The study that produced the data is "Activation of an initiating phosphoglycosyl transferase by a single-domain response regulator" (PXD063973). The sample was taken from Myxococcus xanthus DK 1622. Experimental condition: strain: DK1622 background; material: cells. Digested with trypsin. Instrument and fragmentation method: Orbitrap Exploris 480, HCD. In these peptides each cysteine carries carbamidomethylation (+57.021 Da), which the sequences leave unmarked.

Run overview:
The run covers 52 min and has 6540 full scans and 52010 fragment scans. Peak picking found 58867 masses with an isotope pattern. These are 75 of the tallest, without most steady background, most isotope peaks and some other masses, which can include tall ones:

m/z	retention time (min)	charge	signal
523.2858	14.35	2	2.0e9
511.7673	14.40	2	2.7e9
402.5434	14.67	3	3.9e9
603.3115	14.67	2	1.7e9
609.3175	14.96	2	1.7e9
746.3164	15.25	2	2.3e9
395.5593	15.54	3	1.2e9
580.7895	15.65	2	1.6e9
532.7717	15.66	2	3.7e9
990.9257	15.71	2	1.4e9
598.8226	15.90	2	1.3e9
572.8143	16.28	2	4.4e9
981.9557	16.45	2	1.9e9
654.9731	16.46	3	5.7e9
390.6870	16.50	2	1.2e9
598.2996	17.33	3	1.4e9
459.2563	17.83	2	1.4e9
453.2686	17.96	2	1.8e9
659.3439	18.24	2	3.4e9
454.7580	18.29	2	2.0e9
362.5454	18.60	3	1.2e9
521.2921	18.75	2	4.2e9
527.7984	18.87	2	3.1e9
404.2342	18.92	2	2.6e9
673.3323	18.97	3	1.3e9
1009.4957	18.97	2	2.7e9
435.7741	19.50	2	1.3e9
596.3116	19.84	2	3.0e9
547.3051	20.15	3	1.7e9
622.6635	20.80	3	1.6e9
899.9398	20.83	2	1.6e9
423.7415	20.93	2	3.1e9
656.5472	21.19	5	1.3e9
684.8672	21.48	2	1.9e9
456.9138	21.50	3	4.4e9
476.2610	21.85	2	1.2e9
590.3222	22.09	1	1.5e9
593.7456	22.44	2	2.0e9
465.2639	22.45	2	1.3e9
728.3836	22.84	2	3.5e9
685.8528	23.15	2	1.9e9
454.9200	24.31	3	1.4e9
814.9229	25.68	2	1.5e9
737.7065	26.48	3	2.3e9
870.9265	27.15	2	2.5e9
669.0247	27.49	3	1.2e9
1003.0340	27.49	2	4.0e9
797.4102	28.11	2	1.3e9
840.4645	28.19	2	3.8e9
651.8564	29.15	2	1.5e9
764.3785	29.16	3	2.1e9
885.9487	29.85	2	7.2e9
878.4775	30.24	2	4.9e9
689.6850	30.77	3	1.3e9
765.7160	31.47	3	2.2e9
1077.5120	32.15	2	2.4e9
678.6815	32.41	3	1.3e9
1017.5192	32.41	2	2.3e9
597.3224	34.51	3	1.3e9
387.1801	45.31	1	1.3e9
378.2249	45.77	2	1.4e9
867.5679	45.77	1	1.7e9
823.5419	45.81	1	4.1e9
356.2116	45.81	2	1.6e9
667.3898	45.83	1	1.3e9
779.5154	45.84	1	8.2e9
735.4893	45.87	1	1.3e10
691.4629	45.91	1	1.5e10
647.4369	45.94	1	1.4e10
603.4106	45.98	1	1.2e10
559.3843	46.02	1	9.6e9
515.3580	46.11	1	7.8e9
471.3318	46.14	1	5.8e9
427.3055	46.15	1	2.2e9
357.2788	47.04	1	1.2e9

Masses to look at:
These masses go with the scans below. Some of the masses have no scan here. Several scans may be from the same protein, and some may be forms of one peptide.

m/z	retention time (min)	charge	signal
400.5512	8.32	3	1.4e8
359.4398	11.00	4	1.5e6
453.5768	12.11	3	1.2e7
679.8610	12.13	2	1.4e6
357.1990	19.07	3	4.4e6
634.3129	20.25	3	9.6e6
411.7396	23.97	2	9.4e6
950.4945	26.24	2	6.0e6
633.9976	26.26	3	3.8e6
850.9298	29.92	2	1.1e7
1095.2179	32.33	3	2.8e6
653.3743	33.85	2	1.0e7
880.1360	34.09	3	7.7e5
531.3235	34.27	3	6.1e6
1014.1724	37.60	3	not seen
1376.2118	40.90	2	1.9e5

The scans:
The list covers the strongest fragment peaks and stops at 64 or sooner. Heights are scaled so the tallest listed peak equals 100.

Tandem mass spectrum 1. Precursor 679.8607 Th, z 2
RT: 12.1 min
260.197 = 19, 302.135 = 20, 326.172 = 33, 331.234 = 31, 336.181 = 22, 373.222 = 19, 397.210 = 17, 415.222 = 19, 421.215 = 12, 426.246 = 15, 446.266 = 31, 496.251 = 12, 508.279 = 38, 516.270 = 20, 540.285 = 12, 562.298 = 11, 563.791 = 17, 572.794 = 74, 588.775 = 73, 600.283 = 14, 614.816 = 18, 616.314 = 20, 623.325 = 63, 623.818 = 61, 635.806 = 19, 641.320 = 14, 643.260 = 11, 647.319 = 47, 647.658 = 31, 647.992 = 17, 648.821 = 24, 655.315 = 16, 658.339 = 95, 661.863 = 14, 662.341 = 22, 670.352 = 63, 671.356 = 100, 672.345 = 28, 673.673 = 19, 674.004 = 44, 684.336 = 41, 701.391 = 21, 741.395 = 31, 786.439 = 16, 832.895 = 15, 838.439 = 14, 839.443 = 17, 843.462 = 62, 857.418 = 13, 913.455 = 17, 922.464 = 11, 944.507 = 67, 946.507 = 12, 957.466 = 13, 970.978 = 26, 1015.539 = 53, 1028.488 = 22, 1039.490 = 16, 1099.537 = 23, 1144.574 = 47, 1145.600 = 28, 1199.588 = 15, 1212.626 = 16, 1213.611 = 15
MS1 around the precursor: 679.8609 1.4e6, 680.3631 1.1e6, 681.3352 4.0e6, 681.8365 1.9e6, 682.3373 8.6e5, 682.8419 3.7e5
Best candidate: LTEATGKPDDALK (prob. 99%)
Identified fragments:
260.197 = 19 "y2", 302.135 = 20 "int(TEA)", 326.172 = 33 "b3-H2O", 331.234 = 31 "y3", 336.181 = 22 "unassigned", 373.222 = 19 "unassigned", 397.210 = 17 "b4-H2O", 415.222 = 19 "b4", 421.215 = 12 "unassigned", 426.246 = 15 "unassigned", 446.266 = 31 "y4", 496.251 = 12 "unassigned", 508.279 = 38 "y10^2", 516.270 = 20 "b5", 540.285 = 12 "unassigned", 562.298 = 11 "unassigned", 563.791 = 17 "y11-H2O^2", 572.794 = 74 "y11^2", 588.775 = 73 "unassigned", 600.283 = 14 "unassigned", 614.816 = 18 "y12-NH3^2", 616.314 = 20 "unassigned", 623.325 = 63 "y12^2", 623.818 = 61 "unassigned", 635.806 = 19 "unassigned", 641.320 = 14 "y6-NH3", 643.260 = 11 "unassigned", 647.319 = 47 "unassigned", 647.658 = 31 "unassigned", 647.992 = 17 "unassigned", 648.821 = 24 "unassigned", 655.315 = 16 "unassigned", 658.339 = 95 "y6", 661.863 = 14 "unassigned", 662.341 = 22 "unassigned", 670.352 = 63 "unassigned", 671.356 = 100 "p-NH3^2", 672.345 = 28 "unassigned", 673.673 = 19 "unassigned", 674.004 = 44 "unassigned", 684.336 = 41 "unassigned", 701.391 = 21 "b7", 741.395 = 31 "unassigned", 786.439 = 16 "y7", 832.895 = 15 "unassigned", 838.439 = 14 "unassigned", 839.443 = 17 "unassigned", 843.462 = 62 "y8", 857.418 = 13 "unassigned", 913.455 = 17 "b9", 922.464 = 11 "unassigned", 944.507 = 67 "y9", 946.507 = 12 "unassigned", 957.466 = 13 "unassigned", 970.978 = 26 "unassigned", 1015.539 = 53 "y10", 1028.488 = 22 "b10", 1039.490 = 16 "unassigned", 1099.537 = 23 "b11", 1144.574 = 47 "y11", 1145.600 = 28 "unassigned", 1199.588 = 15 "unassigned", 1212.626 = 16 "b12", 1213.611 = 15 "unassigned"

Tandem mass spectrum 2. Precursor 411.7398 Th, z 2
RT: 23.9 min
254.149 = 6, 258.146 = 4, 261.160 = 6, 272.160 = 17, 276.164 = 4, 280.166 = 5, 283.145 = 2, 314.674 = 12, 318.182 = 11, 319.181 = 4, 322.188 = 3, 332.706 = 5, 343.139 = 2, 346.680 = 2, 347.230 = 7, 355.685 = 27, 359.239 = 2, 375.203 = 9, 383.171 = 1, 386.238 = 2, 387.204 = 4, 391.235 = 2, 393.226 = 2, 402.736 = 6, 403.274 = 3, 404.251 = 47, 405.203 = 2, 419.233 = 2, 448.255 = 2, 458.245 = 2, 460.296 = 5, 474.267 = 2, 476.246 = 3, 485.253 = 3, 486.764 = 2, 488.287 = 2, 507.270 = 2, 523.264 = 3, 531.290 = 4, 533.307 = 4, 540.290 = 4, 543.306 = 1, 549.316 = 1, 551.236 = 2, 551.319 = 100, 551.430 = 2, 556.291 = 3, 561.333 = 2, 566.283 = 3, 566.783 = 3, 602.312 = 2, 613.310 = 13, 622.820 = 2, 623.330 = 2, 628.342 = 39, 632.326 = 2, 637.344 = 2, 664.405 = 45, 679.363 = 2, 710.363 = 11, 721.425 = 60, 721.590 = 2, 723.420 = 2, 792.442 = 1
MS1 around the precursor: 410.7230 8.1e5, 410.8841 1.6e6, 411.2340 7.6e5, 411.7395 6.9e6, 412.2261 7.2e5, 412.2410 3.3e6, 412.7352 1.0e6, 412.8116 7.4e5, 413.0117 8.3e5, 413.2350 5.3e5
Best candidate: TGLFGISK (prob. 99%)
Identified fragments:
254.149 = 6 "b3-H2O", 258.146 = 4 "int(GIS)", 261.160 = 6 "int(LF)", 272.160 = 17 "b3", 276.164 = 4 "y5^2", 280.166 = 5 "unassigned", 283.145 = 2 "unassigned", 314.674 = 12 "unassigned", 318.182 = 11 "int(GLF)", 319.181 = 4 "unassigned", 322.188 = 3 "unassigned", 332.706 = 5 "y6^2", 343.139 = 2 "unassigned", 346.680 = 2 "unassigned", 347.230 = 7 "y3", 355.685 = 27 "unassigned", 359.239 = 2 "unassigned", 375.203 = 9 "int(GLFG)", 383.171 = 1 "unassigned", 386.238 = 2 "y4-H2O", 387.204 = 4 "unassigned", 391.235 = 2 "a4", 393.226 = 2 "unassigned", 402.736 = 6 "p-H2O^2", 403.274 = 3 "unassigned", 404.251 = 47 "y4", 405.203 = 2 "unassigned", 419.233 = 2 "b4", 448.255 = 2 "a5", 458.245 = 2 "b5-H2O", 460.296 = 5 "unassigned", 474.267 = 2 "unassigned", 476.246 = 3 "b5", 485.253 = 3 "unassigned", 486.764 = 2 "unassigned", 488.287 = 2 "unassigned", 507.270 = 2 "unassigned", 523.264 = 3 "unassigned", 531.290 = 4 "unassigned", 533.307 = 4 "y5-H2O", 540.290 = 4 "unassigned", 543.306 = 1 "unassigned", 549.316 = 1 "unassigned", 551.236 = 2 "unassigned", 551.319 = 100 "y5", 551.430 = 2 "unassigned", 556.291 = 3 "unassigned", 561.333 = 2 "unassigned", 566.283 = 3 "unassigned", 566.783 = 3 "unassigned", 602.312 = 2 "unassigned", 613.310 = 13 "unassigned", 622.820 = 2 "unassigned", 623.330 = 2 "unassigned", 628.342 = 39 "unassigned", 632.326 = 2 "unassigned", 637.344 = 2 "unassigned", 664.405 = 45 "y6", 679.363 = 2 "unassigned", 710.363 = 11 "unassigned", 721.425 = 60 "y7", 721.590 = 2 "unassigned", 723.420 = 2 "unassigned", 792.442 = 1 "unassigned"

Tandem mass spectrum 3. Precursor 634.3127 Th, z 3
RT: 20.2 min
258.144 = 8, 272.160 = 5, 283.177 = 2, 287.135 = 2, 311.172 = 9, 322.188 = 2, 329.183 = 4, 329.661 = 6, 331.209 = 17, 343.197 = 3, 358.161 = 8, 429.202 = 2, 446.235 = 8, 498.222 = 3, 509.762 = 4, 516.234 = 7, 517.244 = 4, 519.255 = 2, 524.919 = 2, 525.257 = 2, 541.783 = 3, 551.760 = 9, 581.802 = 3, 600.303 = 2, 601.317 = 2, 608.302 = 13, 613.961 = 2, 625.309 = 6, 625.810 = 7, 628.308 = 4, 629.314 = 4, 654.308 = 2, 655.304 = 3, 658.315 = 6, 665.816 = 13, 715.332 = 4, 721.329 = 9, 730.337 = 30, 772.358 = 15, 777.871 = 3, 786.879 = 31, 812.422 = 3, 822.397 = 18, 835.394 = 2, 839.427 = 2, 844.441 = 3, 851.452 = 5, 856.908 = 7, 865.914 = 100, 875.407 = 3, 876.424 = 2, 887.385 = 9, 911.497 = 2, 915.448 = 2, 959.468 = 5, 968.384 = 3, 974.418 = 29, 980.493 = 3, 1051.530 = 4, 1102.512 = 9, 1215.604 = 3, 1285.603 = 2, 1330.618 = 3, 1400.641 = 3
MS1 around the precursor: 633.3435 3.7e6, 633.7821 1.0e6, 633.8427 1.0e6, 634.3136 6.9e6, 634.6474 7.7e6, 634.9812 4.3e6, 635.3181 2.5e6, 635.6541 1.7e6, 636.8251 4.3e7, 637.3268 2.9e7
Best candidate: AVSALEDLKSDGGPDDGVR (prob. 99%)
Identified fragments:
258.144 = 8 "b3", 272.160 = 5 "int(SAL)", 283.177 = 2 "unassigned", 287.135 = 2 "unassigned", 311.172 = 9 "b4-H2O", 322.188 = 2 "unassigned", 329.183 = 4 "b4", 329.661 = 6 "y6^2", 331.209 = 17 "y3", 343.197 = 3 "unassigned", 358.161 = 8 "int(LED)", 429.202 = 2 "unassigned", 446.235 = 8 "y4", 498.222 = 3 "unassigned", 509.762 = 4 "unassigned", 516.234 = 7 "unassigned", 517.244 = 4 "unassigned", 519.255 = 2 "unassigned", 524.919 = 2 "unassigned", 525.257 = 2 "unassigned", 541.783 = 3 "unassigned", 551.760 = 9 "y11^2", 581.802 = 3 "unassigned", 600.303 = 2 "unassigned", 601.317 = 2 "unassigned", 608.302 = 13 "y12^2", 613.961 = 2 "unassigned", 625.309 = 6 "unassigned", 625.810 = 7 "unassigned", 628.308 = 4 "p-H2O^3", 629.314 = 4 "unassigned", 654.308 = 2 "unassigned", 655.304 = 3 "unassigned", 658.315 = 6 "y6", 665.816 = 13 "y13^2", 715.332 = 4 "y7", 721.329 = 9 "y14-H2O^2", 730.337 = 30 "y14^2", 772.358 = 15 "y8", 777.871 = 3 "y15-H2O^2", 786.879 = 31 "y15^2", 812.422 = 3 "unassigned", 822.397 = 18 "y16^2", 835.394 = 2 "unassigned", 839.427 = 2 "unassigned", 844.441 = 3 "unassigned", 851.452 = 5 "unassigned", 856.908 = 7 "y17-H2O^2", 865.914 = 100 "y17^2", 875.407 = 3 "unassigned", 876.424 = 2 "unassigned", 887.385 = 9 "y9", 911.497 = 2 "unassigned", 915.448 = 2 "y18^2", 959.468 = 5 "unassigned", 968.384 = 3 "unassigned", 974.418 = 29 "y10", 980.493 = 3 "unassigned", 1051.530 = 4 "unassigned", 1102.512 = 9 "y11", 1215.604 = 3 "y12", 1285.603 = 2 "unassigned", 1330.618 = 3 "y13", 1400.641 = 3 "unassigned"

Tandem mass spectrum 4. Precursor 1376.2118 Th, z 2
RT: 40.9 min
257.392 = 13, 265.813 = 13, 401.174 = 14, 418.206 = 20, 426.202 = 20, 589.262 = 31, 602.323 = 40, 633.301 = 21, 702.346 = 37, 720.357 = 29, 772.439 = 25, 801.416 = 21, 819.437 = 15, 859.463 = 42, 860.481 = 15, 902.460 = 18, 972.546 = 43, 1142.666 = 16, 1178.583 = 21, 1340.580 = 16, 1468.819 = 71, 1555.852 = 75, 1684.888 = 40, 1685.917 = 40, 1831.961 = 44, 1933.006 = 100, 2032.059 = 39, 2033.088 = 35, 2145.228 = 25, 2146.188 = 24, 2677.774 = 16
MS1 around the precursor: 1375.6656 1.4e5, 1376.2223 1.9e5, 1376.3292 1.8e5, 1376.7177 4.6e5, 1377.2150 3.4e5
Best candidate: SIGDAYLVTFESPTQAVLSGIAIQDR (prob. 90%)
Identified fragments:
257.392 = 13 "unassigned", 265.813 = 13 "unassigned", 401.174 = 14 "y3-NH3", 418.206 = 20 "y3", 426.202 = 20 "b5-H2O", 589.262 = 31 "b6-H2O", 602.323 = 40 "y5", 633.301 = 21 "unassigned", 702.346 = 37 "b7-H2O", 720.357 = 29 "b7", 772.439 = 25 "y7", 801.416 = 21 "b8-H2O", 819.437 = 15 "b8", 859.463 = 42 "y8", 860.481 = 15 "unassigned", 902.460 = 18 "b9-H2O", 972.546 = 43 "y9", 1142.666 = 16 "y11", 1178.583 = 21 "b11-H2O", 1340.580 = 16 "unassigned", 1468.819 = 71 "y14", 1555.852 = 75 "y15", 1684.888 = 40 "y16", 1685.917 = 40 "unassigned", 1831.961 = 44 "y17", 1933.006 = 100 "y18", 2032.059 = 39 "y19", 2033.088 = 35 "unassigned", 2145.228 = 25 "unassigned", 2146.188 = 24 "unassigned", 2677.774 = 16 "unassigned"

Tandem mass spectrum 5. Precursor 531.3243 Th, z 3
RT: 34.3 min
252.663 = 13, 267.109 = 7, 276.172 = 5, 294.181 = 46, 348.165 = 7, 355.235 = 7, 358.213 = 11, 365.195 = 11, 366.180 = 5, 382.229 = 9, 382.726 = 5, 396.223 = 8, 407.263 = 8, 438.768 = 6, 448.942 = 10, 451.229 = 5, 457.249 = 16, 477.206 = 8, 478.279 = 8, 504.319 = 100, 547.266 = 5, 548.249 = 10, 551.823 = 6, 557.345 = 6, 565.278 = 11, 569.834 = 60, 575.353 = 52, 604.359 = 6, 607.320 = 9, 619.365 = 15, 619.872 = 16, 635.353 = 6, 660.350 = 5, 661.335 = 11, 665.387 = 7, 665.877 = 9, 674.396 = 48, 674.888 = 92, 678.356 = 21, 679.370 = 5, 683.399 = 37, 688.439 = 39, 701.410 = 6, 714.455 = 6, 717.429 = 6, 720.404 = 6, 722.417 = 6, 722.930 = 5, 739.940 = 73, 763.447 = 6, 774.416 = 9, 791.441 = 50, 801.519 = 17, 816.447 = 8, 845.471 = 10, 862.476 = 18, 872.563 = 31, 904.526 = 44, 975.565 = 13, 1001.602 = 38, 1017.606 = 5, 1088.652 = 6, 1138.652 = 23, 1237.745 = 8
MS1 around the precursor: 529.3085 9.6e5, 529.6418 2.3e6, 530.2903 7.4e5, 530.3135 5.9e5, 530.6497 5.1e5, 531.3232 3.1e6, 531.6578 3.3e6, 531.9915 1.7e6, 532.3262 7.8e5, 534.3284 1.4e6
Best candidate: LLQVHEALLAPLFK (prob. 99%)
Identified fragments:
252.663 = 13 "y4^2", 267.109 = 7 "int(HE)", 276.172 = 5 "y2-H2O", 294.181 = 46 "y2", 348.165 = 7 "int(VHE-H2O)", 355.235 = 7 "b3", 358.213 = 11 "int(PLF)", 365.195 = 11 "int(QVH)", 366.180 = 5 "int(VHE)", 382.229 = 9 "unassigned", 382.726 = 5 "unassigned", 396.223 = 8 "b7^2", 407.263 = 8 "y3", 438.768 = 6 "unassigned", 448.942 = 10 "unassigned", 451.229 = 5 "int(HEAL)", 457.249 = 16 "unassigned", 477.206 = 8 "unassigned", 478.279 = 8 "int(LQVH)", 504.319 = 100 "y4", 547.266 = 5 "unassigned", 548.249 = 10 "unassigned", 551.823 = 6 "unassigned", 557.345 = 6 "unassigned", 565.278 = 11 "unassigned", 569.834 = 60 "y10^2", 575.353 = 52 "y5", 604.359 = 6 "unassigned", 607.320 = 9 "unassigned", 619.365 = 15 "y11^2", 619.872 = 16 "y11^2+i", 635.353 = 6 "unassigned", 660.350 = 5 "unassigned", 661.335 = 11 "unassigned", 665.387 = 7 "unassigned", 665.877 = 9 "unassigned", 674.396 = 48 "y12-H2O^2", 674.888 = 92 "y12-NH3^2", 678.356 = 21 "unassigned", 679.370 = 5 "unassigned", 683.399 = 37 "y12^2", 688.439 = 39 "y6", 701.410 = 6 "unassigned", 714.455 = 6 "unassigned", 717.429 = 6 "unassigned", 720.404 = 6 "b6", 722.417 = 6 "unassigned", 722.930 = 5 "unassigned", 739.940 = 73 "y13^2", 763.447 = 6 "a7", 774.416 = 9 "b7-NH3", 791.441 = 50 "b7", 801.519 = 17 "y7", 816.447 = 8 "unassigned", 845.471 = 10 "unassigned", 862.476 = 18 "unassigned", 872.563 = 31 "y8", 904.526 = 44 "b8", 975.565 = 13 "unassigned", 1001.602 = 38 "y9", 1017.606 = 5 "b9", 1088.652 = 6 "b10", 1138.652 = 23 "y10", 1237.745 = 8 "unassigned"

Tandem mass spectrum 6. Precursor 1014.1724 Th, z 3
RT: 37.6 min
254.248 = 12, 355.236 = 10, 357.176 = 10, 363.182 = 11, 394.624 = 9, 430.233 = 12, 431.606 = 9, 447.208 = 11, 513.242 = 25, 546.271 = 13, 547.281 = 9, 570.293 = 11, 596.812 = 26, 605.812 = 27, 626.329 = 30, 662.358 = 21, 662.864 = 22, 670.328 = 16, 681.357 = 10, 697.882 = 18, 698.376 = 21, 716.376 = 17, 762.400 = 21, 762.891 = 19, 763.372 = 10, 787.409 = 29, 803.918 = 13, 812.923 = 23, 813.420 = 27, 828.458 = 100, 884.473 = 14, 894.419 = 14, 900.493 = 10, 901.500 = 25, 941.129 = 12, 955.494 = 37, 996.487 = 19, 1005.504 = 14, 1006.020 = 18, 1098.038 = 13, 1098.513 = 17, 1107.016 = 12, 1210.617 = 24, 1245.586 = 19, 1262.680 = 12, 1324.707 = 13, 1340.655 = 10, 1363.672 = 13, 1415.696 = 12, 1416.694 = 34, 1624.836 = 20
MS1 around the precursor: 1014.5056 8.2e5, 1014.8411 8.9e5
Best candidate: APYRVEAPAPSAIAETPGSESMPPFGNLAL (prob. 90%)
Identified fragments:
254.248 = 12 "unassigned", 355.236 = 10 "unassigned", 357.176 = 10 "unassigned", 363.182 = 11 "unassigned", 394.624 = 9 "unassigned", 430.233 = 12 "unassigned", 431.606 = 9 "unassigned", 447.208 = 11 "unassigned", 513.242 = 25 "unassigned", 546.271 = 13 "unassigned", 547.281 = 9 "unassigned", 570.293 = 11 "b11^2", 596.812 = 26 "b12-H2O^2", 605.812 = 27 "b12^2", 626.329 = 30 "int(PPFGNL)", 662.358 = 21 "b13^2", 662.864 = 22 "b13^2+i", 670.328 = 16 "unassigned", 681.357 = 10 "unassigned", 697.882 = 18 "b14^2", 698.376 = 21 "b6-H2O", 716.376 = 17 "b6", 762.400 = 21 "b15^2", 762.891 = 19 "unassigned", 763.372 = 10 "unassigned", 787.409 = 29 "b7", 803.918 = 13 "b16-H2O^2", 812.923 = 23 "b16^2", 813.420 = 27 "b16^2+i", 828.458 = 100 "y8", 884.473 = 14 "b8", 894.419 = 14 "unassigned", 900.493 = 10 "unassigned", 901.500 = 25 "unassigned", 941.129 = 12 "unassigned", 955.494 = 37 "b9", 996.487 = 19 "unassigned", 1005.504 = 14 "unassigned", 1006.020 = 18 "unassigned", 1098.038 = 13 "b22-H2O^2", 1098.513 = 17 "b22-NH3^2", 1107.016 = 12 "b22^2", 1210.617 = 24 "b12", 1245.586 = 19 "y12-NH3", 1262.680 = 12 "unassigned", 1324.707 = 13 "unassigned", 1340.655 = 10 "unassigned", 1363.672 = 13 "unassigned", 1415.696 = 12 "unassigned", 1416.694 = 34 "y14", 1624.836 = 20 "b16"

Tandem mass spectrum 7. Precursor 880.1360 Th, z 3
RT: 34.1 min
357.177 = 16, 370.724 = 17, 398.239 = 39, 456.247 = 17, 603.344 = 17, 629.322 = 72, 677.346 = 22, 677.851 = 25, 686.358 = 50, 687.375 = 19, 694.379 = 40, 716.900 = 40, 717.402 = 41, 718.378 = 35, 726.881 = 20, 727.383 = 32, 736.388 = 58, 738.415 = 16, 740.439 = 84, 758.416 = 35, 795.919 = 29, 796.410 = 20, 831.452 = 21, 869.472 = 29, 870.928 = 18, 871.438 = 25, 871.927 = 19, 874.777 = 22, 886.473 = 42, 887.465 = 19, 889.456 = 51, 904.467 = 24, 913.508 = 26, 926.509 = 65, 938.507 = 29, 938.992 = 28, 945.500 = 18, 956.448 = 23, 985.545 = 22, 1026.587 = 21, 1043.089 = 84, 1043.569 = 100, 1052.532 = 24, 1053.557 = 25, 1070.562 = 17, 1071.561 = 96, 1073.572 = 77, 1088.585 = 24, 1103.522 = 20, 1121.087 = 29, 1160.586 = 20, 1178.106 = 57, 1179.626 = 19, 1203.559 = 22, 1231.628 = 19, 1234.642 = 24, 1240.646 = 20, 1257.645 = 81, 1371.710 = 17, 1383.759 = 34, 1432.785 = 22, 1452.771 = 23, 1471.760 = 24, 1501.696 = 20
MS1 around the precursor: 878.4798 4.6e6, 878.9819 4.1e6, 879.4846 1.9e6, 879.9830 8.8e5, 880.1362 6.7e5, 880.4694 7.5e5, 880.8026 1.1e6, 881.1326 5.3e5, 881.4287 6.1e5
Best candidate: VAINVGEVRLDGNDIFGEPVNIAAR (prob. 90%)
Identified fragments:
357.177 = 16 "unassigned", 370.724 = 17 "y7^2", 398.239 = 39 "b4", 456.247 = 17 "unassigned", 603.344 = 17 "b12-H2O^2", 629.322 = 72 "unassigned", 677.346 = 22 "unassigned", 677.851 = 25 "unassigned", 686.358 = 50 "unassigned", 687.375 = 19 "unassigned", 694.379 = 40 "unassigned", 716.900 = 40 "unassigned", 717.402 = 41 "unassigned", 718.378 = 35 "unassigned", 726.881 = 20 "b14^2", 727.383 = 32 "b14^2+i", 736.388 = 58 "unassigned", 738.415 = 16 "unassigned", 740.439 = 84 "y7", 758.416 = 35 "unassigned", 795.919 = 29 "unassigned", 796.410 = 20 "unassigned", 831.452 = 21 "unassigned", 869.472 = 29 "y8", 870.928 = 18 "unassigned", 871.438 = 25 "unassigned", 871.927 = 19 "unassigned", 874.777 = 22 "unassigned", 886.473 = 42 "unassigned", 887.465 = 19 "unassigned", 889.456 = 51 "unassigned", 904.467 = 24 "unassigned", 913.508 = 26 "unassigned", 926.509 = 65 "y9", 938.507 = 29 "unassigned", 938.992 = 28 "unassigned", 945.500 = 18 "unassigned", 956.448 = 23 "unassigned", 985.545 = 22 "unassigned", 1026.587 = 21 "unassigned", 1043.089 = 84 "unassigned", 1043.569 = 100 "unassigned", 1052.532 = 24 "unassigned", 1053.557 = 25 "unassigned", 1070.562 = 17 "unassigned", 1071.561 = 96 "y20^2", 1073.572 = 77 "y10", 1088.585 = 24 "unassigned", 1103.522 = 20 "unassigned", 1121.087 = 29 "y21^2", 1160.586 = 20 "unassigned", 1178.106 = 57 "y22^2", 1179.626 = 19 "unassigned", 1203.559 = 22 "unassigned", 1231.628 = 19 "unassigned", 1234.642 = 24 "y23^2", 1240.646 = 20 "unassigned", 1257.645 = 81 "unassigned", 1371.710 = 17 "unassigned", 1383.759 = 34 "unassigned", 1432.785 = 22 "unassigned", 1452.771 = 23 "b14", 1471.760 = 24 "unassigned", 1501.696 = 20 "unassigned"

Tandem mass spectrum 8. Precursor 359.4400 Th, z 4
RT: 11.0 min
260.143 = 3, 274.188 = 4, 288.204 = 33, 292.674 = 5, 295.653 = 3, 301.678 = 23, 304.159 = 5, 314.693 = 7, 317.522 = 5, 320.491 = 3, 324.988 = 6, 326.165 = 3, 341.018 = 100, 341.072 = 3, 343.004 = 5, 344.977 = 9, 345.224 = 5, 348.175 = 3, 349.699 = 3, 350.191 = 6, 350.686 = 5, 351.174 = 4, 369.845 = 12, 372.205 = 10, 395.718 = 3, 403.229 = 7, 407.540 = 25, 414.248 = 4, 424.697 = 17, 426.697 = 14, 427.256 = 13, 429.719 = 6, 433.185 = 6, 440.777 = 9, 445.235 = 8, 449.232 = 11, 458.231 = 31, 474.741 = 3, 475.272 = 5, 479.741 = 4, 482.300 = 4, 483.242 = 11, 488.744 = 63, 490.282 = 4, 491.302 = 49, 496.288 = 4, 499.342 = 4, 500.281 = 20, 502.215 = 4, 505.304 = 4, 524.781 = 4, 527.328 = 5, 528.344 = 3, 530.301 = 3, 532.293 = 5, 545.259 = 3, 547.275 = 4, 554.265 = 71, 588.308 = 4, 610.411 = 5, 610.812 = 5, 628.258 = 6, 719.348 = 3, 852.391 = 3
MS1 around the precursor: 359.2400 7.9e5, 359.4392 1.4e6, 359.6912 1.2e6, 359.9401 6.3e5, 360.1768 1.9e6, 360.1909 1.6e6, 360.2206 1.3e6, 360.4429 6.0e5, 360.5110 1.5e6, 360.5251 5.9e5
Best candidate: TLIMKEEDSGRR (prob. 99%)
Identified fragments:
260.143 = 3 "unassigned", 274.188 = 4 "unassigned", 288.204 = 33 "unassigned", 292.674 = 5 "unassigned", 295.653 = 3 "y5^2", 301.678 = 23 "unassigned", 304.159 = 5 "unassigned", 314.693 = 7 "unassigned", 317.522 = 5 "unassigned", 320.491 = 3 "unassigned", 324.988 = 6 "unassigned", 326.165 = 3 "y8^3", 341.018 = 100 "unassigned", 341.072 = 3 "unassigned", 343.004 = 5 "unassigned", 344.977 = 9 "unassigned", 345.224 = 5 "unassigned", 348.175 = 3 "unassigned", 349.699 = 3 "b6-H2O^2", 350.191 = 6 "b6-NH3^2", 350.686 = 5 "unassigned", 351.174 = 4 "y6-H2O^2", 369.845 = 12 "y9^3", 372.205 = 10 "unassigned", 395.718 = 3 "unassigned", 403.229 = 7 "unassigned", 407.540 = 25 "y10^3", 414.248 = 4 "unassigned", 424.697 = 17 "y7^2", 426.697 = 14 "unassigned", 427.256 = 13 "unassigned", 429.719 = 6 "unassigned", 433.185 = 6 "unassigned", 440.777 = 9 "unassigned", 445.235 = 8 "y11^3", 449.232 = 11 "unassigned", 458.231 = 31 "unassigned", 474.741 = 3 "unassigned", 475.272 = 5 "y4", 479.741 = 4 "y8-H2O^2", 482.300 = 4 "unassigned", 483.242 = 11 "unassigned", 488.744 = 63 "y8^2", 490.282 = 4 "unassigned", 491.302 = 49 "unassigned", 496.288 = 4 "unassigned", 499.342 = 4 "unassigned", 500.281 = 20 "unassigned", 502.215 = 4 "int(KEED)", 505.304 = 4 "unassigned", 524.781 = 4 "unassigned", 527.328 = 5 "unassigned", 528.344 = 3 "unassigned", 530.301 = 3 "unassigned", 532.293 = 5 "unassigned", 545.259 = 3 "y9-H2O^2", 547.275 = 4 "unassigned", 554.265 = 71 "y9^2", 588.308 = 4 "unassigned", 610.411 = 5 "unassigned", 610.812 = 5 "y10^2", 628.258 = 6 "unassigned", 719.348 = 3 "y6", 852.391 = 3 "unassigned"

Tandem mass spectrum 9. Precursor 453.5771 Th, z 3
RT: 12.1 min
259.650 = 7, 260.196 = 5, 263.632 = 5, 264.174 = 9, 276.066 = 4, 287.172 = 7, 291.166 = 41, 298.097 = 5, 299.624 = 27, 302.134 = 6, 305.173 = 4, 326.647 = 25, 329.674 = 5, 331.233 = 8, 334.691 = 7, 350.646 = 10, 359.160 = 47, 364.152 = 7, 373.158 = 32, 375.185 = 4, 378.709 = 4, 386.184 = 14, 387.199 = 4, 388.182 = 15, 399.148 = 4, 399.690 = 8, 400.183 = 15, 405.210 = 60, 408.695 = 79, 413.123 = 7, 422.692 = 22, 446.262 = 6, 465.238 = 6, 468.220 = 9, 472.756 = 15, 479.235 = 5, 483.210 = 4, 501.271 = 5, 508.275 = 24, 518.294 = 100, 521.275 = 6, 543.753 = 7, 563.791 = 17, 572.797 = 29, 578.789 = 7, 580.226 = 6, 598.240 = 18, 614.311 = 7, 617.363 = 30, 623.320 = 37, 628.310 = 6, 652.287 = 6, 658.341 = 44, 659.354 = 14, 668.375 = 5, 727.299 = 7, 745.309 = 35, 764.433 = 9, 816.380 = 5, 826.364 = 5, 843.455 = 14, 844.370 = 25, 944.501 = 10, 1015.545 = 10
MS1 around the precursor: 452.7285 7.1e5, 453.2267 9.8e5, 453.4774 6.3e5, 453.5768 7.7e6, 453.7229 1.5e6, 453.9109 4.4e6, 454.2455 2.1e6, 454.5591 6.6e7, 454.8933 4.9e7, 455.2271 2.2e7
The same neutral mass as scan 1, at another charge and at about the same time. Recurring here: that scan's y4, y6, y8, y9, y10, y10^2, y11^2 and y12^2.
Best candidate: LTEATGKPDDALK (prob. 99%)
Identified fragments:
259.650 = 7 "unassigned", 260.196 = 5 "y2", 263.632 = 5 "unassigned", 264.174 = 9 "unassigned", 276.066 = 4 "unassigned", 287.172 = 7 "int(TGK)", 291.166 = 41 "unassigned", 298.097 = 5 "unassigned", 299.624 = 27 "unassigned", 302.134 = 6 "int(TEA)", 305.173 = 4 "unassigned", 326.647 = 25 "unassigned", 329.674 = 5 "y6^2", 331.233 = 8 "y3", 334.691 = 7 "unassigned", 350.646 = 10 "unassigned", 359.160 = 47 "unassigned", 364.152 = 7 "unassigned", 373.158 = 32 "unassigned", 375.185 = 4 "unassigned", 378.709 = 4 "unassigned", 386.184 = 14 "unassigned", 387.199 = 4 "unassigned", 388.182 = 15 "unassigned", 399.148 = 4 "int(PDDA)", 399.690 = 8 "unassigned", 400.183 = 15 "unassigned", 405.210 = 60 "unassigned", 408.695 = 79 "unassigned", 413.123 = 7 "unassigned", 422.692 = 22 "unassigned", 446.262 = 6 "y4", 465.238 = 6 "unassigned", 468.220 = 9 "unassigned", 472.756 = 15 "y9^2", 479.235 = 5 "unassigned", 483.210 = 4 "unassigned", 501.271 = 5 "unassigned", 508.275 = 24 "y10^2", 518.294 = 100 "unassigned", 521.275 = 6 "unassigned", 543.753 = 7 "unassigned", 563.791 = 17 "y11-H2O^2", 572.797 = 29 "y11^2", 578.789 = 7 "unassigned", 580.226 = 6 "unassigned", 598.240 = 18 "unassigned", 614.311 = 7 "y12-H2O^2", 617.363 = 30 "unassigned", 623.320 = 37 "y12^2", 628.310 = 6 "unassigned", 652.287 = 6 "unassigned", 658.341 = 44 "y6", 659.354 = 14 "unassigned", 668.375 = 5 "unassigned", 727.299 = 7 "unassigned", 745.309 = 35 "unassigned", 764.433 = 9 "unassigned", 816.380 = 5 "unassigned", 826.364 = 5 "unassigned", 843.455 = 14 "y8", 844.370 = 25 "unassigned", 944.501 = 10 "y9", 1015.545 = 10 "y10"
Looks chimeric with: GKHCDFVINSGK (3+), giving 291.166 y3; 405.210 y4; 483.210 b4; 518.294 y5; 598.240 b5; 617.363 y6; 745.309 b6; 764.433 y7

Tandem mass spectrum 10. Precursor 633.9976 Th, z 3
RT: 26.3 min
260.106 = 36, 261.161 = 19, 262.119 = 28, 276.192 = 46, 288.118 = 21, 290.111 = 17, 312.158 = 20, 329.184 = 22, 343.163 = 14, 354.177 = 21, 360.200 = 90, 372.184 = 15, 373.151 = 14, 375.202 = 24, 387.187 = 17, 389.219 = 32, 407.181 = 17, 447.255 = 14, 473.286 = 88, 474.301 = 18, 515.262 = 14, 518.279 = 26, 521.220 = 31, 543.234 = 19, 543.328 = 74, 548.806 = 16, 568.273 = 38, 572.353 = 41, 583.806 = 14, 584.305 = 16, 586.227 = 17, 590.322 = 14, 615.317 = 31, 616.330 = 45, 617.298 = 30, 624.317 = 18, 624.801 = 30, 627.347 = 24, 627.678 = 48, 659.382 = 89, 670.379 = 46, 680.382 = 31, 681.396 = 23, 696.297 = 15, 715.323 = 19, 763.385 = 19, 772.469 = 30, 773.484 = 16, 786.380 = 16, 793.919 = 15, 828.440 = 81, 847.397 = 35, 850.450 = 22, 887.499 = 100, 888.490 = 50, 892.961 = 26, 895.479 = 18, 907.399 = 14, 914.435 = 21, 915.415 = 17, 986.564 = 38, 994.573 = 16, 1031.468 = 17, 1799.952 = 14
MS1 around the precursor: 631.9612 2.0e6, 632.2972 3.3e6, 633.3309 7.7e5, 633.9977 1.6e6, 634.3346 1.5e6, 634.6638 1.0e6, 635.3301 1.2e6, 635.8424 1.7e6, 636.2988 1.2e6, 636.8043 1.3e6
Best candidate: VSEASSPGAQVDLSVLGQR (prob. 99%)
Identified fragments:
260.106 = 36 "unassigned", 261.161 = 19 "unassigned", 262.119 = 28 "unassigned", 276.192 = 46 "unassigned", 288.118 = 21 "int(SEA)", 290.111 = 17 "unassigned", 312.158 = 20 "unassigned", 329.184 = 22 "unassigned", 343.163 = 14 "int(QVD)", 354.177 = 21 "int(PGAQ)", 360.200 = 90 "y3", 372.184 = 15 "unassigned", 373.151 = 14 "unassigned", 375.202 = 24 "unassigned", 387.187 = 17 "b4", 389.219 = 32 "unassigned", 407.181 = 17 "unassigned", 447.255 = 14 "unassigned", 473.286 = 88 "y4", 474.301 = 18 "unassigned", 515.262 = 14 "unassigned", 518.279 = 26 "unassigned", 521.220 = 31 "unassigned", 543.234 = 19 "b6-H2O", 543.328 = 74 "unassigned", 548.806 = 16 "y10-H2O^2", 568.273 = 38 "int(PGAQVD)", 572.353 = 41 "y5", 583.806 = 14 "unassigned", 584.305 = 16 "unassigned", 586.227 = 17 "unassigned", 590.322 = 14 "unassigned", 615.317 = 31 "unassigned", 616.330 = 45 "unassigned", 617.298 = 30 "unassigned", 624.317 = 18 "unassigned", 624.801 = 30 "unassigned", 627.347 = 24 "unassigned", 627.678 = 48 "unassigned", 659.382 = 89 "y6", 670.379 = 46 "y13^2", 680.382 = 31 "unassigned", 681.396 = 23 "unassigned", 696.297 = 15 "unassigned", 715.323 = 19 "b8", 763.385 = 19 "unassigned", 772.469 = 30 "y7", 773.484 = 16 "unassigned", 786.380 = 16 "unassigned", 793.919 = 15 "unassigned", 828.440 = 81 "unassigned", 847.397 = 35 "unassigned", 850.450 = 22 "unassigned", 887.499 = 100 "y8", 888.490 = 50 "unassigned", 892.961 = 26 "unassigned", 895.479 = 18 "unassigned", 907.399 = 14 "unassigned", 914.435 = 21 "b10", 915.415 = 17 "unassigned", 986.564 = 38 "y9", 994.573 = 16 "unassigned", 1031.468 = 17 "unassigned", 1799.952 = 14 "unassigned"

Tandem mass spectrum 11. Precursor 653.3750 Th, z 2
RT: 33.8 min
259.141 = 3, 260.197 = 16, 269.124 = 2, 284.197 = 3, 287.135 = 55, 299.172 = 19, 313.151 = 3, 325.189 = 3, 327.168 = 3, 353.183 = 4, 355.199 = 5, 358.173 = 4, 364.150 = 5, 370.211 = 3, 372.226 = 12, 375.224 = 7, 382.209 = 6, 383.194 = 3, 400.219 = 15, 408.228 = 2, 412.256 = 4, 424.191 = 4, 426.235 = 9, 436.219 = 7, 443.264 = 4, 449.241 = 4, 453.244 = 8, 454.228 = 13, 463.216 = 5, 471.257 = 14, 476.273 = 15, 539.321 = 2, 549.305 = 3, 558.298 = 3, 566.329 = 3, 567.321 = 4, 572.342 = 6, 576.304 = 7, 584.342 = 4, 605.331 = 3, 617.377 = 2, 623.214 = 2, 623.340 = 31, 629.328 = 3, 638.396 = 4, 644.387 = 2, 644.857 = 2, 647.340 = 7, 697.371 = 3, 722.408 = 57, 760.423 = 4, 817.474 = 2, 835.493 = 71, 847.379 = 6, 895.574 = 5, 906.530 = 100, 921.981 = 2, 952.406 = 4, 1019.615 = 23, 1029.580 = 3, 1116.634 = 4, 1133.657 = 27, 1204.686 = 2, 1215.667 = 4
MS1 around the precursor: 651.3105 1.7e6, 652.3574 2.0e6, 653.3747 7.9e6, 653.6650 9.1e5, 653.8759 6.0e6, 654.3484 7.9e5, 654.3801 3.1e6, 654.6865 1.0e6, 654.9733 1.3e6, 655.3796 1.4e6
Best candidate: TANLAIVFTDIK (prob. 99%)
Identified fragments:
259.141 = 3 "a3", 260.197 = 16 "y2", 269.124 = 2 "b3-H2O", 284.197 = 3 "int(AIV)", 287.135 = 55 "b3", 299.172 = 19 "int(ANL)", 313.151 = 3 "unassigned", 325.189 = 3 "unassigned", 327.168 = 3 "unassigned", 353.183 = 4 "unassigned", 355.199 = 5 "unassigned", 358.173 = 4 "unassigned", 364.150 = 5 "int(FTD)", 370.211 = 3 "int(ANLA)", 372.226 = 12 "a4", 375.224 = 7 "y3", 382.209 = 6 "b4-H2O", 383.194 = 3 "b4-NH3", 400.219 = 15 "b4", 408.228 = 2 "unassigned", 412.256 = 4 "int(NLAI)", 424.191 = 4 "unassigned", 426.235 = 9 "unassigned", 436.219 = 7 "unassigned", 443.264 = 4 "a5", 449.241 = 4 "unassigned", 453.244 = 8 "b5-H2O", 454.228 = 13 "b5-NH3", 463.216 = 5 "int(VFTD)", 471.257 = 14 "b5", 476.273 = 15 "y4", 539.321 = 2 "unassigned", 549.305 = 3 "unassigned", 558.298 = 3 "unassigned", 566.329 = 3 "b6-H2O", 567.321 = 4 "unassigned", 572.342 = 6 "unassigned", 576.304 = 7 "unassigned", 584.342 = 4 "b6", 605.331 = 3 "y5-H2O", 617.377 = 2 "unassigned", 623.214 = 2 "unassigned", 623.340 = 31 "y5", 629.328 = 3 "unassigned", 638.396 = 4 "unassigned", 644.387 = 2 "unassigned", 644.857 = 2 "p-NH3^2", 647.340 = 7 "unassigned", 697.371 = 3 "unassigned", 722.408 = 57 "y6", 760.423 = 4 "unassigned", 817.474 = 2 "y7-H2O", 835.493 = 71 "y7", 847.379 = 6 "unassigned", 895.574 = 5 "unassigned", 906.530 = 100 "y8", 921.981 = 2 "unassigned", 952.406 = 4 "unassigned", 1019.615 = 23 "y9", 1029.580 = 3 "unassigned", 1116.634 = 4 "y10-NH3", 1133.657 = 27 "y10", 1204.686 = 2 "y11", 1215.667 = 4 "unassigned"

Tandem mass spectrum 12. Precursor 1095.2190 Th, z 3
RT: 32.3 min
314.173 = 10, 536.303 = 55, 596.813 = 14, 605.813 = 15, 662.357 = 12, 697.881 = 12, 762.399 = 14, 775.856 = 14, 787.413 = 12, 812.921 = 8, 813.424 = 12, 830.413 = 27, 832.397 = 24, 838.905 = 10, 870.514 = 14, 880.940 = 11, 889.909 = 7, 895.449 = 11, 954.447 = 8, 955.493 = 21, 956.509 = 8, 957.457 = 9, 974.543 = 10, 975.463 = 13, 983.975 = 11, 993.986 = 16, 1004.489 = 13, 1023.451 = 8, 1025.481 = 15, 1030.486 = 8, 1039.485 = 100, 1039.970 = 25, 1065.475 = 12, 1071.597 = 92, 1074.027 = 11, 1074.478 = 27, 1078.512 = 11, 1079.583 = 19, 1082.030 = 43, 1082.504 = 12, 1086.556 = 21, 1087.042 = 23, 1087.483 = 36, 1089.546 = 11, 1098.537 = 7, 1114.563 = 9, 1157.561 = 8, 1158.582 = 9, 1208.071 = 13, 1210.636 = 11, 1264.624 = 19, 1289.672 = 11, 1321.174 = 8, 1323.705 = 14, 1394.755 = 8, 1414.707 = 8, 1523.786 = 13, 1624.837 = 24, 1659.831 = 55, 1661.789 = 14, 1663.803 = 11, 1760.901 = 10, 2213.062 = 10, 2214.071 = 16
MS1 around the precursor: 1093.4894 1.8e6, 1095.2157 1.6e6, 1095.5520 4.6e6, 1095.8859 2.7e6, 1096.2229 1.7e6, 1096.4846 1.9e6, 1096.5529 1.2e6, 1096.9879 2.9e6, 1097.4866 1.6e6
Against scan 6, the neutral mass is about 243.14 Da heavier. Recurring here: that scan's b9, b12, b12^2, b13^2, b14^2, b15^2, b16 and b16^2. Moved by the same mass: scan 6's y8 to 1071.597 (y10 here), y14 to 1659.831 (y16 here).
Best candidate: APYRVEAPAPSAIAETPGSESMPPFGNLALSR (prob. 90%)
Identified fragments:
314.173 = 10 "int(IAE)", 536.303 = 55 "y10^2", 596.813 = 14 "b12-H2O^2", 605.813 = 15 "b12^2", 662.357 = 12 "b13^2", 697.881 = 12 "b14^2", 762.399 = 14 "b15^2", 775.856 = 14 "unassigned", 787.413 = 12 "b7", 812.921 = 8 "b16^2", 813.424 = 12 "b16^2+i", 830.413 = 27 "y16^2", 832.397 = 24 "unassigned", 838.905 = 10 "unassigned", 870.514 = 14 "unassigned", 880.940 = 11 "y17^2", 889.909 = 7 "unassigned", 895.449 = 11 "unassigned", 954.447 = 8 "unassigned", 955.493 = 21 "b9", 956.509 = 8 "unassigned", 957.457 = 9 "unassigned", 974.543 = 10 "y9", 975.463 = 13 "unassigned", 983.975 = 11 "unassigned", 993.986 = 16 "unassigned", 1004.489 = 13 "unassigned", 1023.451 = 8 "unassigned", 1025.481 = 15 "unassigned", 1030.486 = 8 "unassigned", 1039.485 = 100 "unassigned", 1039.970 = 25 "unassigned", 1065.475 = 12 "unassigned", 1071.597 = 92 "y10", 1074.027 = 11 "unassigned", 1074.478 = 27 "unassigned", 1078.512 = 11 "unassigned", 1079.583 = 19 "unassigned", 1082.030 = 43 "unassigned", 1082.504 = 12 "unassigned", 1086.556 = 21 "unassigned", 1087.042 = 23 "unassigned", 1087.483 = 36 "unassigned", 1089.546 = 11 "p-NH3^3", 1098.537 = 7 "unassigned", 1114.563 = 9 "unassigned", 1157.561 = 8 "unassigned", 1158.582 = 9 "unassigned", 1208.071 = 13 "unassigned", 1210.636 = 11 "b12", 1264.624 = 19 "unassigned", 1289.672 = 11 "y12", 1321.174 = 8 "unassigned", 1323.705 = 14 "b13", 1394.755 = 8 "b14", 1414.707 = 8 "unassigned", 1523.786 = 13 "b15", 1624.837 = 24 "b16", 1659.831 = 55 "y16", 1661.789 = 14 "unassigned", 1663.803 = 11 "unassigned", 1760.901 = 10 "b18-H2O", 2213.062 = 10 "b22", 2214.071 = 16 "y22-H2O"

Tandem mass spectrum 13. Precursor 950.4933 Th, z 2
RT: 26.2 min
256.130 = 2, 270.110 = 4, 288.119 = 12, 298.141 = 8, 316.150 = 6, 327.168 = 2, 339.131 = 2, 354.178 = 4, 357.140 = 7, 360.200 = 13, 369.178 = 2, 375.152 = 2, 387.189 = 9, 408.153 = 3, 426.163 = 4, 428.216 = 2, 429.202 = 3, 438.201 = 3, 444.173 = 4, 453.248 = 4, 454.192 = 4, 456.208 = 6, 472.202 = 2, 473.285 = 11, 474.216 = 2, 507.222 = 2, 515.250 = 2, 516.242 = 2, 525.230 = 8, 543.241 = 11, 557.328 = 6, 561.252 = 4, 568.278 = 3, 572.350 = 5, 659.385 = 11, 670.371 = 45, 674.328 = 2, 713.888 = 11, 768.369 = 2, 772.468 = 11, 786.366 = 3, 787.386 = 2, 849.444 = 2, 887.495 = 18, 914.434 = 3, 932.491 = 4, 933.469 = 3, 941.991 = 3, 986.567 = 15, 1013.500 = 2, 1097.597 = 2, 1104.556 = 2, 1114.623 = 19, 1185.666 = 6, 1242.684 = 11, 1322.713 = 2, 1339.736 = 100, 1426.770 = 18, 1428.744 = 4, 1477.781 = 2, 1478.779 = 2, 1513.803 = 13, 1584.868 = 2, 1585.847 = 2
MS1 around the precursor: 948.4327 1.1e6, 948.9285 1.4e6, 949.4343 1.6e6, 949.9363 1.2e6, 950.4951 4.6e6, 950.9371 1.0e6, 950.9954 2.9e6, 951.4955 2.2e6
The same neutral mass as scan 10, at another charge and at about the same time. Recurring here: scan 10's y3, y4, y5, y6, y7, y8, y9 and y13^2.
Best candidate: VSEASSPGAQVDLSVLGQR (prob. 99%)
Identified fragments:
256.130 = 2 "unassigned", 270.110 = 4 "int(SEA-H2O)", 288.119 = 12 "int(SEA)", 298.141 = 8 "b3-H2O", 316.150 = 6 "b3", 327.168 = 2 "unassigned", 339.131 = 2 "unassigned", 354.178 = 4 "int(PGAQ)", 357.140 = 7 "unassigned", 360.200 = 13 "y3", 369.178 = 2 "b4-H2O", 375.152 = 2 "int(SEAS)", 387.189 = 9 "b4", 408.153 = 3 "unassigned", 426.163 = 4 "unassigned", 428.216 = 2 "unassigned", 429.202 = 3 "unassigned", 438.201 = 3 "unassigned", 444.173 = 4 "unassigned", 453.248 = 4 "int(PGAQV)", 454.192 = 4 "unassigned", 456.208 = 6 "b5-H2O", 472.202 = 2 "unassigned", 473.285 = 11 "y4", 474.216 = 2 "b5", 507.222 = 2 "unassigned", 515.250 = 2 "unassigned", 516.242 = 2 "unassigned", 525.230 = 8 "unassigned", 543.241 = 11 "b6-H2O", 557.328 = 6 "unassigned", 561.252 = 4 "b6", 568.278 = 3 "int(PGAQVD)", 572.350 = 5 "y5", 659.385 = 11 "y6", 670.371 = 45 "y13^2", 674.328 = 2 "unassigned", 713.888 = 11 "y14^2", 768.369 = 2 "unassigned", 772.468 = 11 "y7", 786.366 = 3 "b9", 787.386 = 2 "unassigned", 849.444 = 2 "unassigned", 887.495 = 18 "y8", 914.434 = 3 "unassigned", 932.491 = 4 "unassigned", 933.469 = 3 "unassigned", 941.991 = 3 "p-NH3^2", 986.567 = 15 "y9", 1013.500 = 2 "b11", 1097.597 = 2 "y10-NH3", 1104.556 = 2 "unassigned", 1114.623 = 19 "y10", 1185.666 = 6 "y11", 1242.684 = 11 "y12", 1322.713 = 2 "y13-NH3", 1339.736 = 100 "y13", 1426.770 = 18 "y14", 1428.744 = 4 "unassigned", 1477.781 = 2 "unassigned", 1478.779 = 2 "unassigned", 1513.803 = 13 "y15", 1584.868 = 2 "unassigned", 1585.847 = 2 "unassigned"

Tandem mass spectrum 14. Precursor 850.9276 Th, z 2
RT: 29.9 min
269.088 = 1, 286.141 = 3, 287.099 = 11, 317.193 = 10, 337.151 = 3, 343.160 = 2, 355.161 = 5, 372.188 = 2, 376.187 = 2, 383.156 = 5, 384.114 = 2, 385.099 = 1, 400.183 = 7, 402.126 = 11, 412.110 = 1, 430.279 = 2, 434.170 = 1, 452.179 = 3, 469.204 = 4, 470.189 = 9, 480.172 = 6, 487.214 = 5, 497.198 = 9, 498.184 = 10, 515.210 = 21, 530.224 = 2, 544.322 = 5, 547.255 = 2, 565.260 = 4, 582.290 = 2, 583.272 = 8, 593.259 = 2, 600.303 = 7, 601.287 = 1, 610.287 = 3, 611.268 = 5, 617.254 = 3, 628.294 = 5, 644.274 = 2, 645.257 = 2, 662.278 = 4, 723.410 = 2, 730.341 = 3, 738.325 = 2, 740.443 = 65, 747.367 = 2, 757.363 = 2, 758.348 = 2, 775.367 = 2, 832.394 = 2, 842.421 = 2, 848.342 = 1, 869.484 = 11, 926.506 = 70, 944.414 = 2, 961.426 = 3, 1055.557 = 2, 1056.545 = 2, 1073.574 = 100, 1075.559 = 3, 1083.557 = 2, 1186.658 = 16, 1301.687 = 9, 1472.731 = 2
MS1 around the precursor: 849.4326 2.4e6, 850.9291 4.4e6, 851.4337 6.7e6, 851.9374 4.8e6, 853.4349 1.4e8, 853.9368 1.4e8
Compared with scan 7, this peptide measures about 937.55 Da lighter. The peaks in common include scan 7's y7, y8, y9 and y10.
Best candidate: LDGNDIFGEPVNIAAR (prob. 90%)
Identified fragments:
269.088 = 1 "unassigned", 286.141 = 3 "b3", 287.099 = 11 "int(DGN)", 317.193 = 10 "y3", 337.151 = 3 "unassigned", 343.160 = 2 "int(NDI)", 355.161 = 5 "unassigned", 372.188 = 2 "a4", 376.187 = 2 "int(DIF)", 383.156 = 5 "b4-NH3", 384.114 = 2 "unassigned", 385.099 = 1 "unassigned", 400.183 = 7 "b4", 402.126 = 11 "int(DGND)", 412.110 = 1 "unassigned", 430.279 = 2 "y4", 434.170 = 1 "unassigned", 452.179 = 3 "unassigned", 469.204 = 4 "unassigned", 470.189 = 9 "unassigned", 480.172 = 6 "unassigned", 487.214 = 5 "a5", 497.198 = 9 "b5-H2O", 498.184 = 10 "b5-NH3", 515.210 = 21 "b5", 530.224 = 2 "unassigned", 544.322 = 5 "y5", 547.255 = 2 "unassigned", 565.260 = 4 "unassigned", 582.290 = 2 "unassigned", 583.272 = 8 "unassigned", 593.259 = 2 "unassigned", 600.303 = 7 "a6", 601.287 = 1 "unassigned", 610.287 = 3 "b6-H2O", 611.268 = 5 "b6-NH3", 617.254 = 3 "unassigned", 628.294 = 5 "b6", 644.274 = 2 "unassigned", 645.257 = 2 "unassigned", 662.278 = 4 "unassigned", 723.410 = 2 "y7-NH3", 730.341 = 3 "unassigned", 738.325 = 2 "unassigned", 740.443 = 65 "y7", 747.367 = 2 "a7", 757.363 = 2 "unassigned", 758.348 = 2 "unassigned", 775.367 = 2 "b7", 832.394 = 2 "unassigned", 842.421 = 2 "p-NH3^2", 848.342 = 1 "unassigned", 869.484 = 11 "y8", 926.506 = 70 "y9", 944.414 = 2 "unassigned", 961.426 = 3 "b9", 1055.557 = 2 "y10-H2O", 1056.545 = 2 "y10-NH3", 1073.574 = 100 "y10", 1075.559 = 3 "unassigned", 1083.557 = 2 "unassigned", 1186.658 = 16 "y11", 1301.687 = 9 "y12", 1472.731 = 2 "unassigned"

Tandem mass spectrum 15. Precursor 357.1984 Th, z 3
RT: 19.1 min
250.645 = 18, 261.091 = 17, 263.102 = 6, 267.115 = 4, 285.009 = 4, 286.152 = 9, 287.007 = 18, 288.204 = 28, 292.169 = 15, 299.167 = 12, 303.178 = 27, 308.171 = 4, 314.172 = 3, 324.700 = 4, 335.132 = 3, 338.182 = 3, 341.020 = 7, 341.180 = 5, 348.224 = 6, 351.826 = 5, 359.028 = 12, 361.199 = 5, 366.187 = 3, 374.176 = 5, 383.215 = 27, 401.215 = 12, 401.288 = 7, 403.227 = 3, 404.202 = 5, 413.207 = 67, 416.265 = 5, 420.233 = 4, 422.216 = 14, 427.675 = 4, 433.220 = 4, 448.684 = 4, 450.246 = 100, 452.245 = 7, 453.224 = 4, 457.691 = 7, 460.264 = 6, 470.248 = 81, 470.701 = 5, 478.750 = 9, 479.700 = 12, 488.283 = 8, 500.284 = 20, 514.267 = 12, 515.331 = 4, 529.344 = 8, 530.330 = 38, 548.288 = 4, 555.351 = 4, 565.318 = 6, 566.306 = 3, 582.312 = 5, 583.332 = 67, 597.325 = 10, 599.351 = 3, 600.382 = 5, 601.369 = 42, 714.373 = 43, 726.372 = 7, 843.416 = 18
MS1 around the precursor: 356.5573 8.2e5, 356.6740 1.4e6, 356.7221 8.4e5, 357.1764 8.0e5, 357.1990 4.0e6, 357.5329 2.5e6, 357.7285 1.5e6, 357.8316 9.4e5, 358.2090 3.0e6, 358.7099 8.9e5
Best candidate: LIEMLSHAR (prob. 99%)
Identified fragments:
250.645 = 18 "unassigned", 261.091 = 17 "unassigned", 263.102 = 6 "unassigned", 267.115 = 4 "unassigned", 285.009 = 4 "unassigned", 286.152 = 9 "unassigned", 287.007 = 18 "unassigned", 288.204 = 28 "unassigned", 292.169 = 15 "y5^2", 299.167 = 12 "unassigned", 303.178 = 27 "unassigned", 308.171 = 4 "unassigned", 314.172 = 3 "unassigned", 324.700 = 4 "unassigned", 335.132 = 3 "unassigned", 338.182 = 3 "int(LSH)", 341.020 = 7 "unassigned", 341.180 = 5 "unassigned", 348.224 = 6 "unassigned", 351.826 = 5 "unassigned", 359.028 = 12 "unassigned", 361.199 = 5 "unassigned", 366.187 = 3 "y3-NH3", 374.176 = 5 "int(IEM)", 383.215 = 27 "y3", 401.215 = 12 "unassigned", 401.288 = 7 "unassigned", 403.227 = 3 "unassigned", 404.202 = 5 "unassigned", 413.207 = 67 "y7-H2O^2", 416.265 = 5 "unassigned", 420.233 = 4 "unassigned", 422.216 = 14 "y7^2", 427.675 = 4 "unassigned", 433.220 = 4 "unassigned", 448.684 = 4 "unassigned", 450.246 = 100 "unassigned", 452.245 = 7 "unassigned", 453.224 = 4 "y4-NH3", 457.691 = 7 "unassigned", 460.264 = 6 "unassigned", 470.248 = 81 "y4", 470.701 = 5 "unassigned", 478.750 = 9 "y8^2", 479.700 = 12 "unassigned", 488.283 = 8 "unassigned", 500.284 = 20 "unassigned", 514.267 = 12 "unassigned", 515.331 = 4 "unassigned", 529.344 = 8 "unassigned", 530.330 = 38 "unassigned", 548.288 = 4 "unassigned", 555.351 = 4 "unassigned", 565.318 = 6 "y5-H2O", 566.306 = 3 "y5-NH3", 582.312 = 5 "unassigned", 583.332 = 67 "y5", 597.325 = 10 "unassigned", 599.351 = 3 "unassigned", 600.382 = 5 "unassigned", 601.369 = 42 "unassigned", 714.373 = 43 "y6", 726.372 = 7 "unassigned", 843.416 = 18 "y7"

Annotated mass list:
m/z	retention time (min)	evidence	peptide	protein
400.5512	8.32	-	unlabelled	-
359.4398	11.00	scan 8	TLIMKEEDSGRR	Adenylate/guanylate cyclase domain protein (Q1D4R0)
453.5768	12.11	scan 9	LTEATGKPDDALK	Adenylate/guanylate cyclase domain protein (Q1D4R0)
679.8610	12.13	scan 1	LTEATGKPDDALK	Adenylate/guanylate cyclase domain protein (Q1D4R0)
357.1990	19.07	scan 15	LIEMLSHAR	Adenylate/guanylate cyclase domain protein (Q1D4R0)
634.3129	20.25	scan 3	AVSALEDLKSDGGPDDGVR	Adenylate/guanylate cyclase domain protein (Q1D4R0)
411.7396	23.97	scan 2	TGLFGISK	Adenylate/guanylate cyclase domain protein (Q1D4R0)
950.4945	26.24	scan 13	VSEASSPGAQVDLSVLGQR	Adenylate/guanylate cyclase domain protein (Q1D4R0)
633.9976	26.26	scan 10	VSEASSPGAQVDLSVLGQR	Adenylate/guanylate cyclase domain protein (Q1D4R0)
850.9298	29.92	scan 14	LDGNDIFGEPVNIAAR	Adenylate/guanylate cyclase domain protein (Q1D4R0)
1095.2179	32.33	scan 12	APYRVEAPAPSAIAETPGSESMPPFGNLALSR	Adenylate/guanylate cyclase domain protein (Q1D4R0)
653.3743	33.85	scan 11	TANLAIVFTDIK	Adenylate/guanylate cyclase domain protein (Q1D4R0)
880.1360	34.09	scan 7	VAINVGEVRLDGNDIFGEPVNIAAR	Adenylate/guanylate cyclase domain protein (Q1D4R0)
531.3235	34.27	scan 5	LLQVHEALLAPLFK	Adenylate/guanylate cyclase domain protein (Q1D4R0)
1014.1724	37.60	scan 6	APYRVEAPAPSAIAETPGSESMPPFGNLAL	Adenylate/guanylate cyclase domain protein (Q1D4R0)
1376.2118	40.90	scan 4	SIGDAYLVTFESPTQAVLSGIAIQDR	Adenylate/guanylate cyclase domain protein (Q1D4R0)

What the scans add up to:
- Scans 1, 2, 3, 4, 5, 6, 7, 8, 9, 10, 11, 12, 13, 14 and 15: 13 peptides of Adenylate/guanylate cyclase domain protein (MXAN_4188, Q1D4R0). These scans cover residues 21-32, 49-62, 71-96, 114-138, 188-238, 339-350, 357-369, 386-394 and 413-439 of its 456 residues.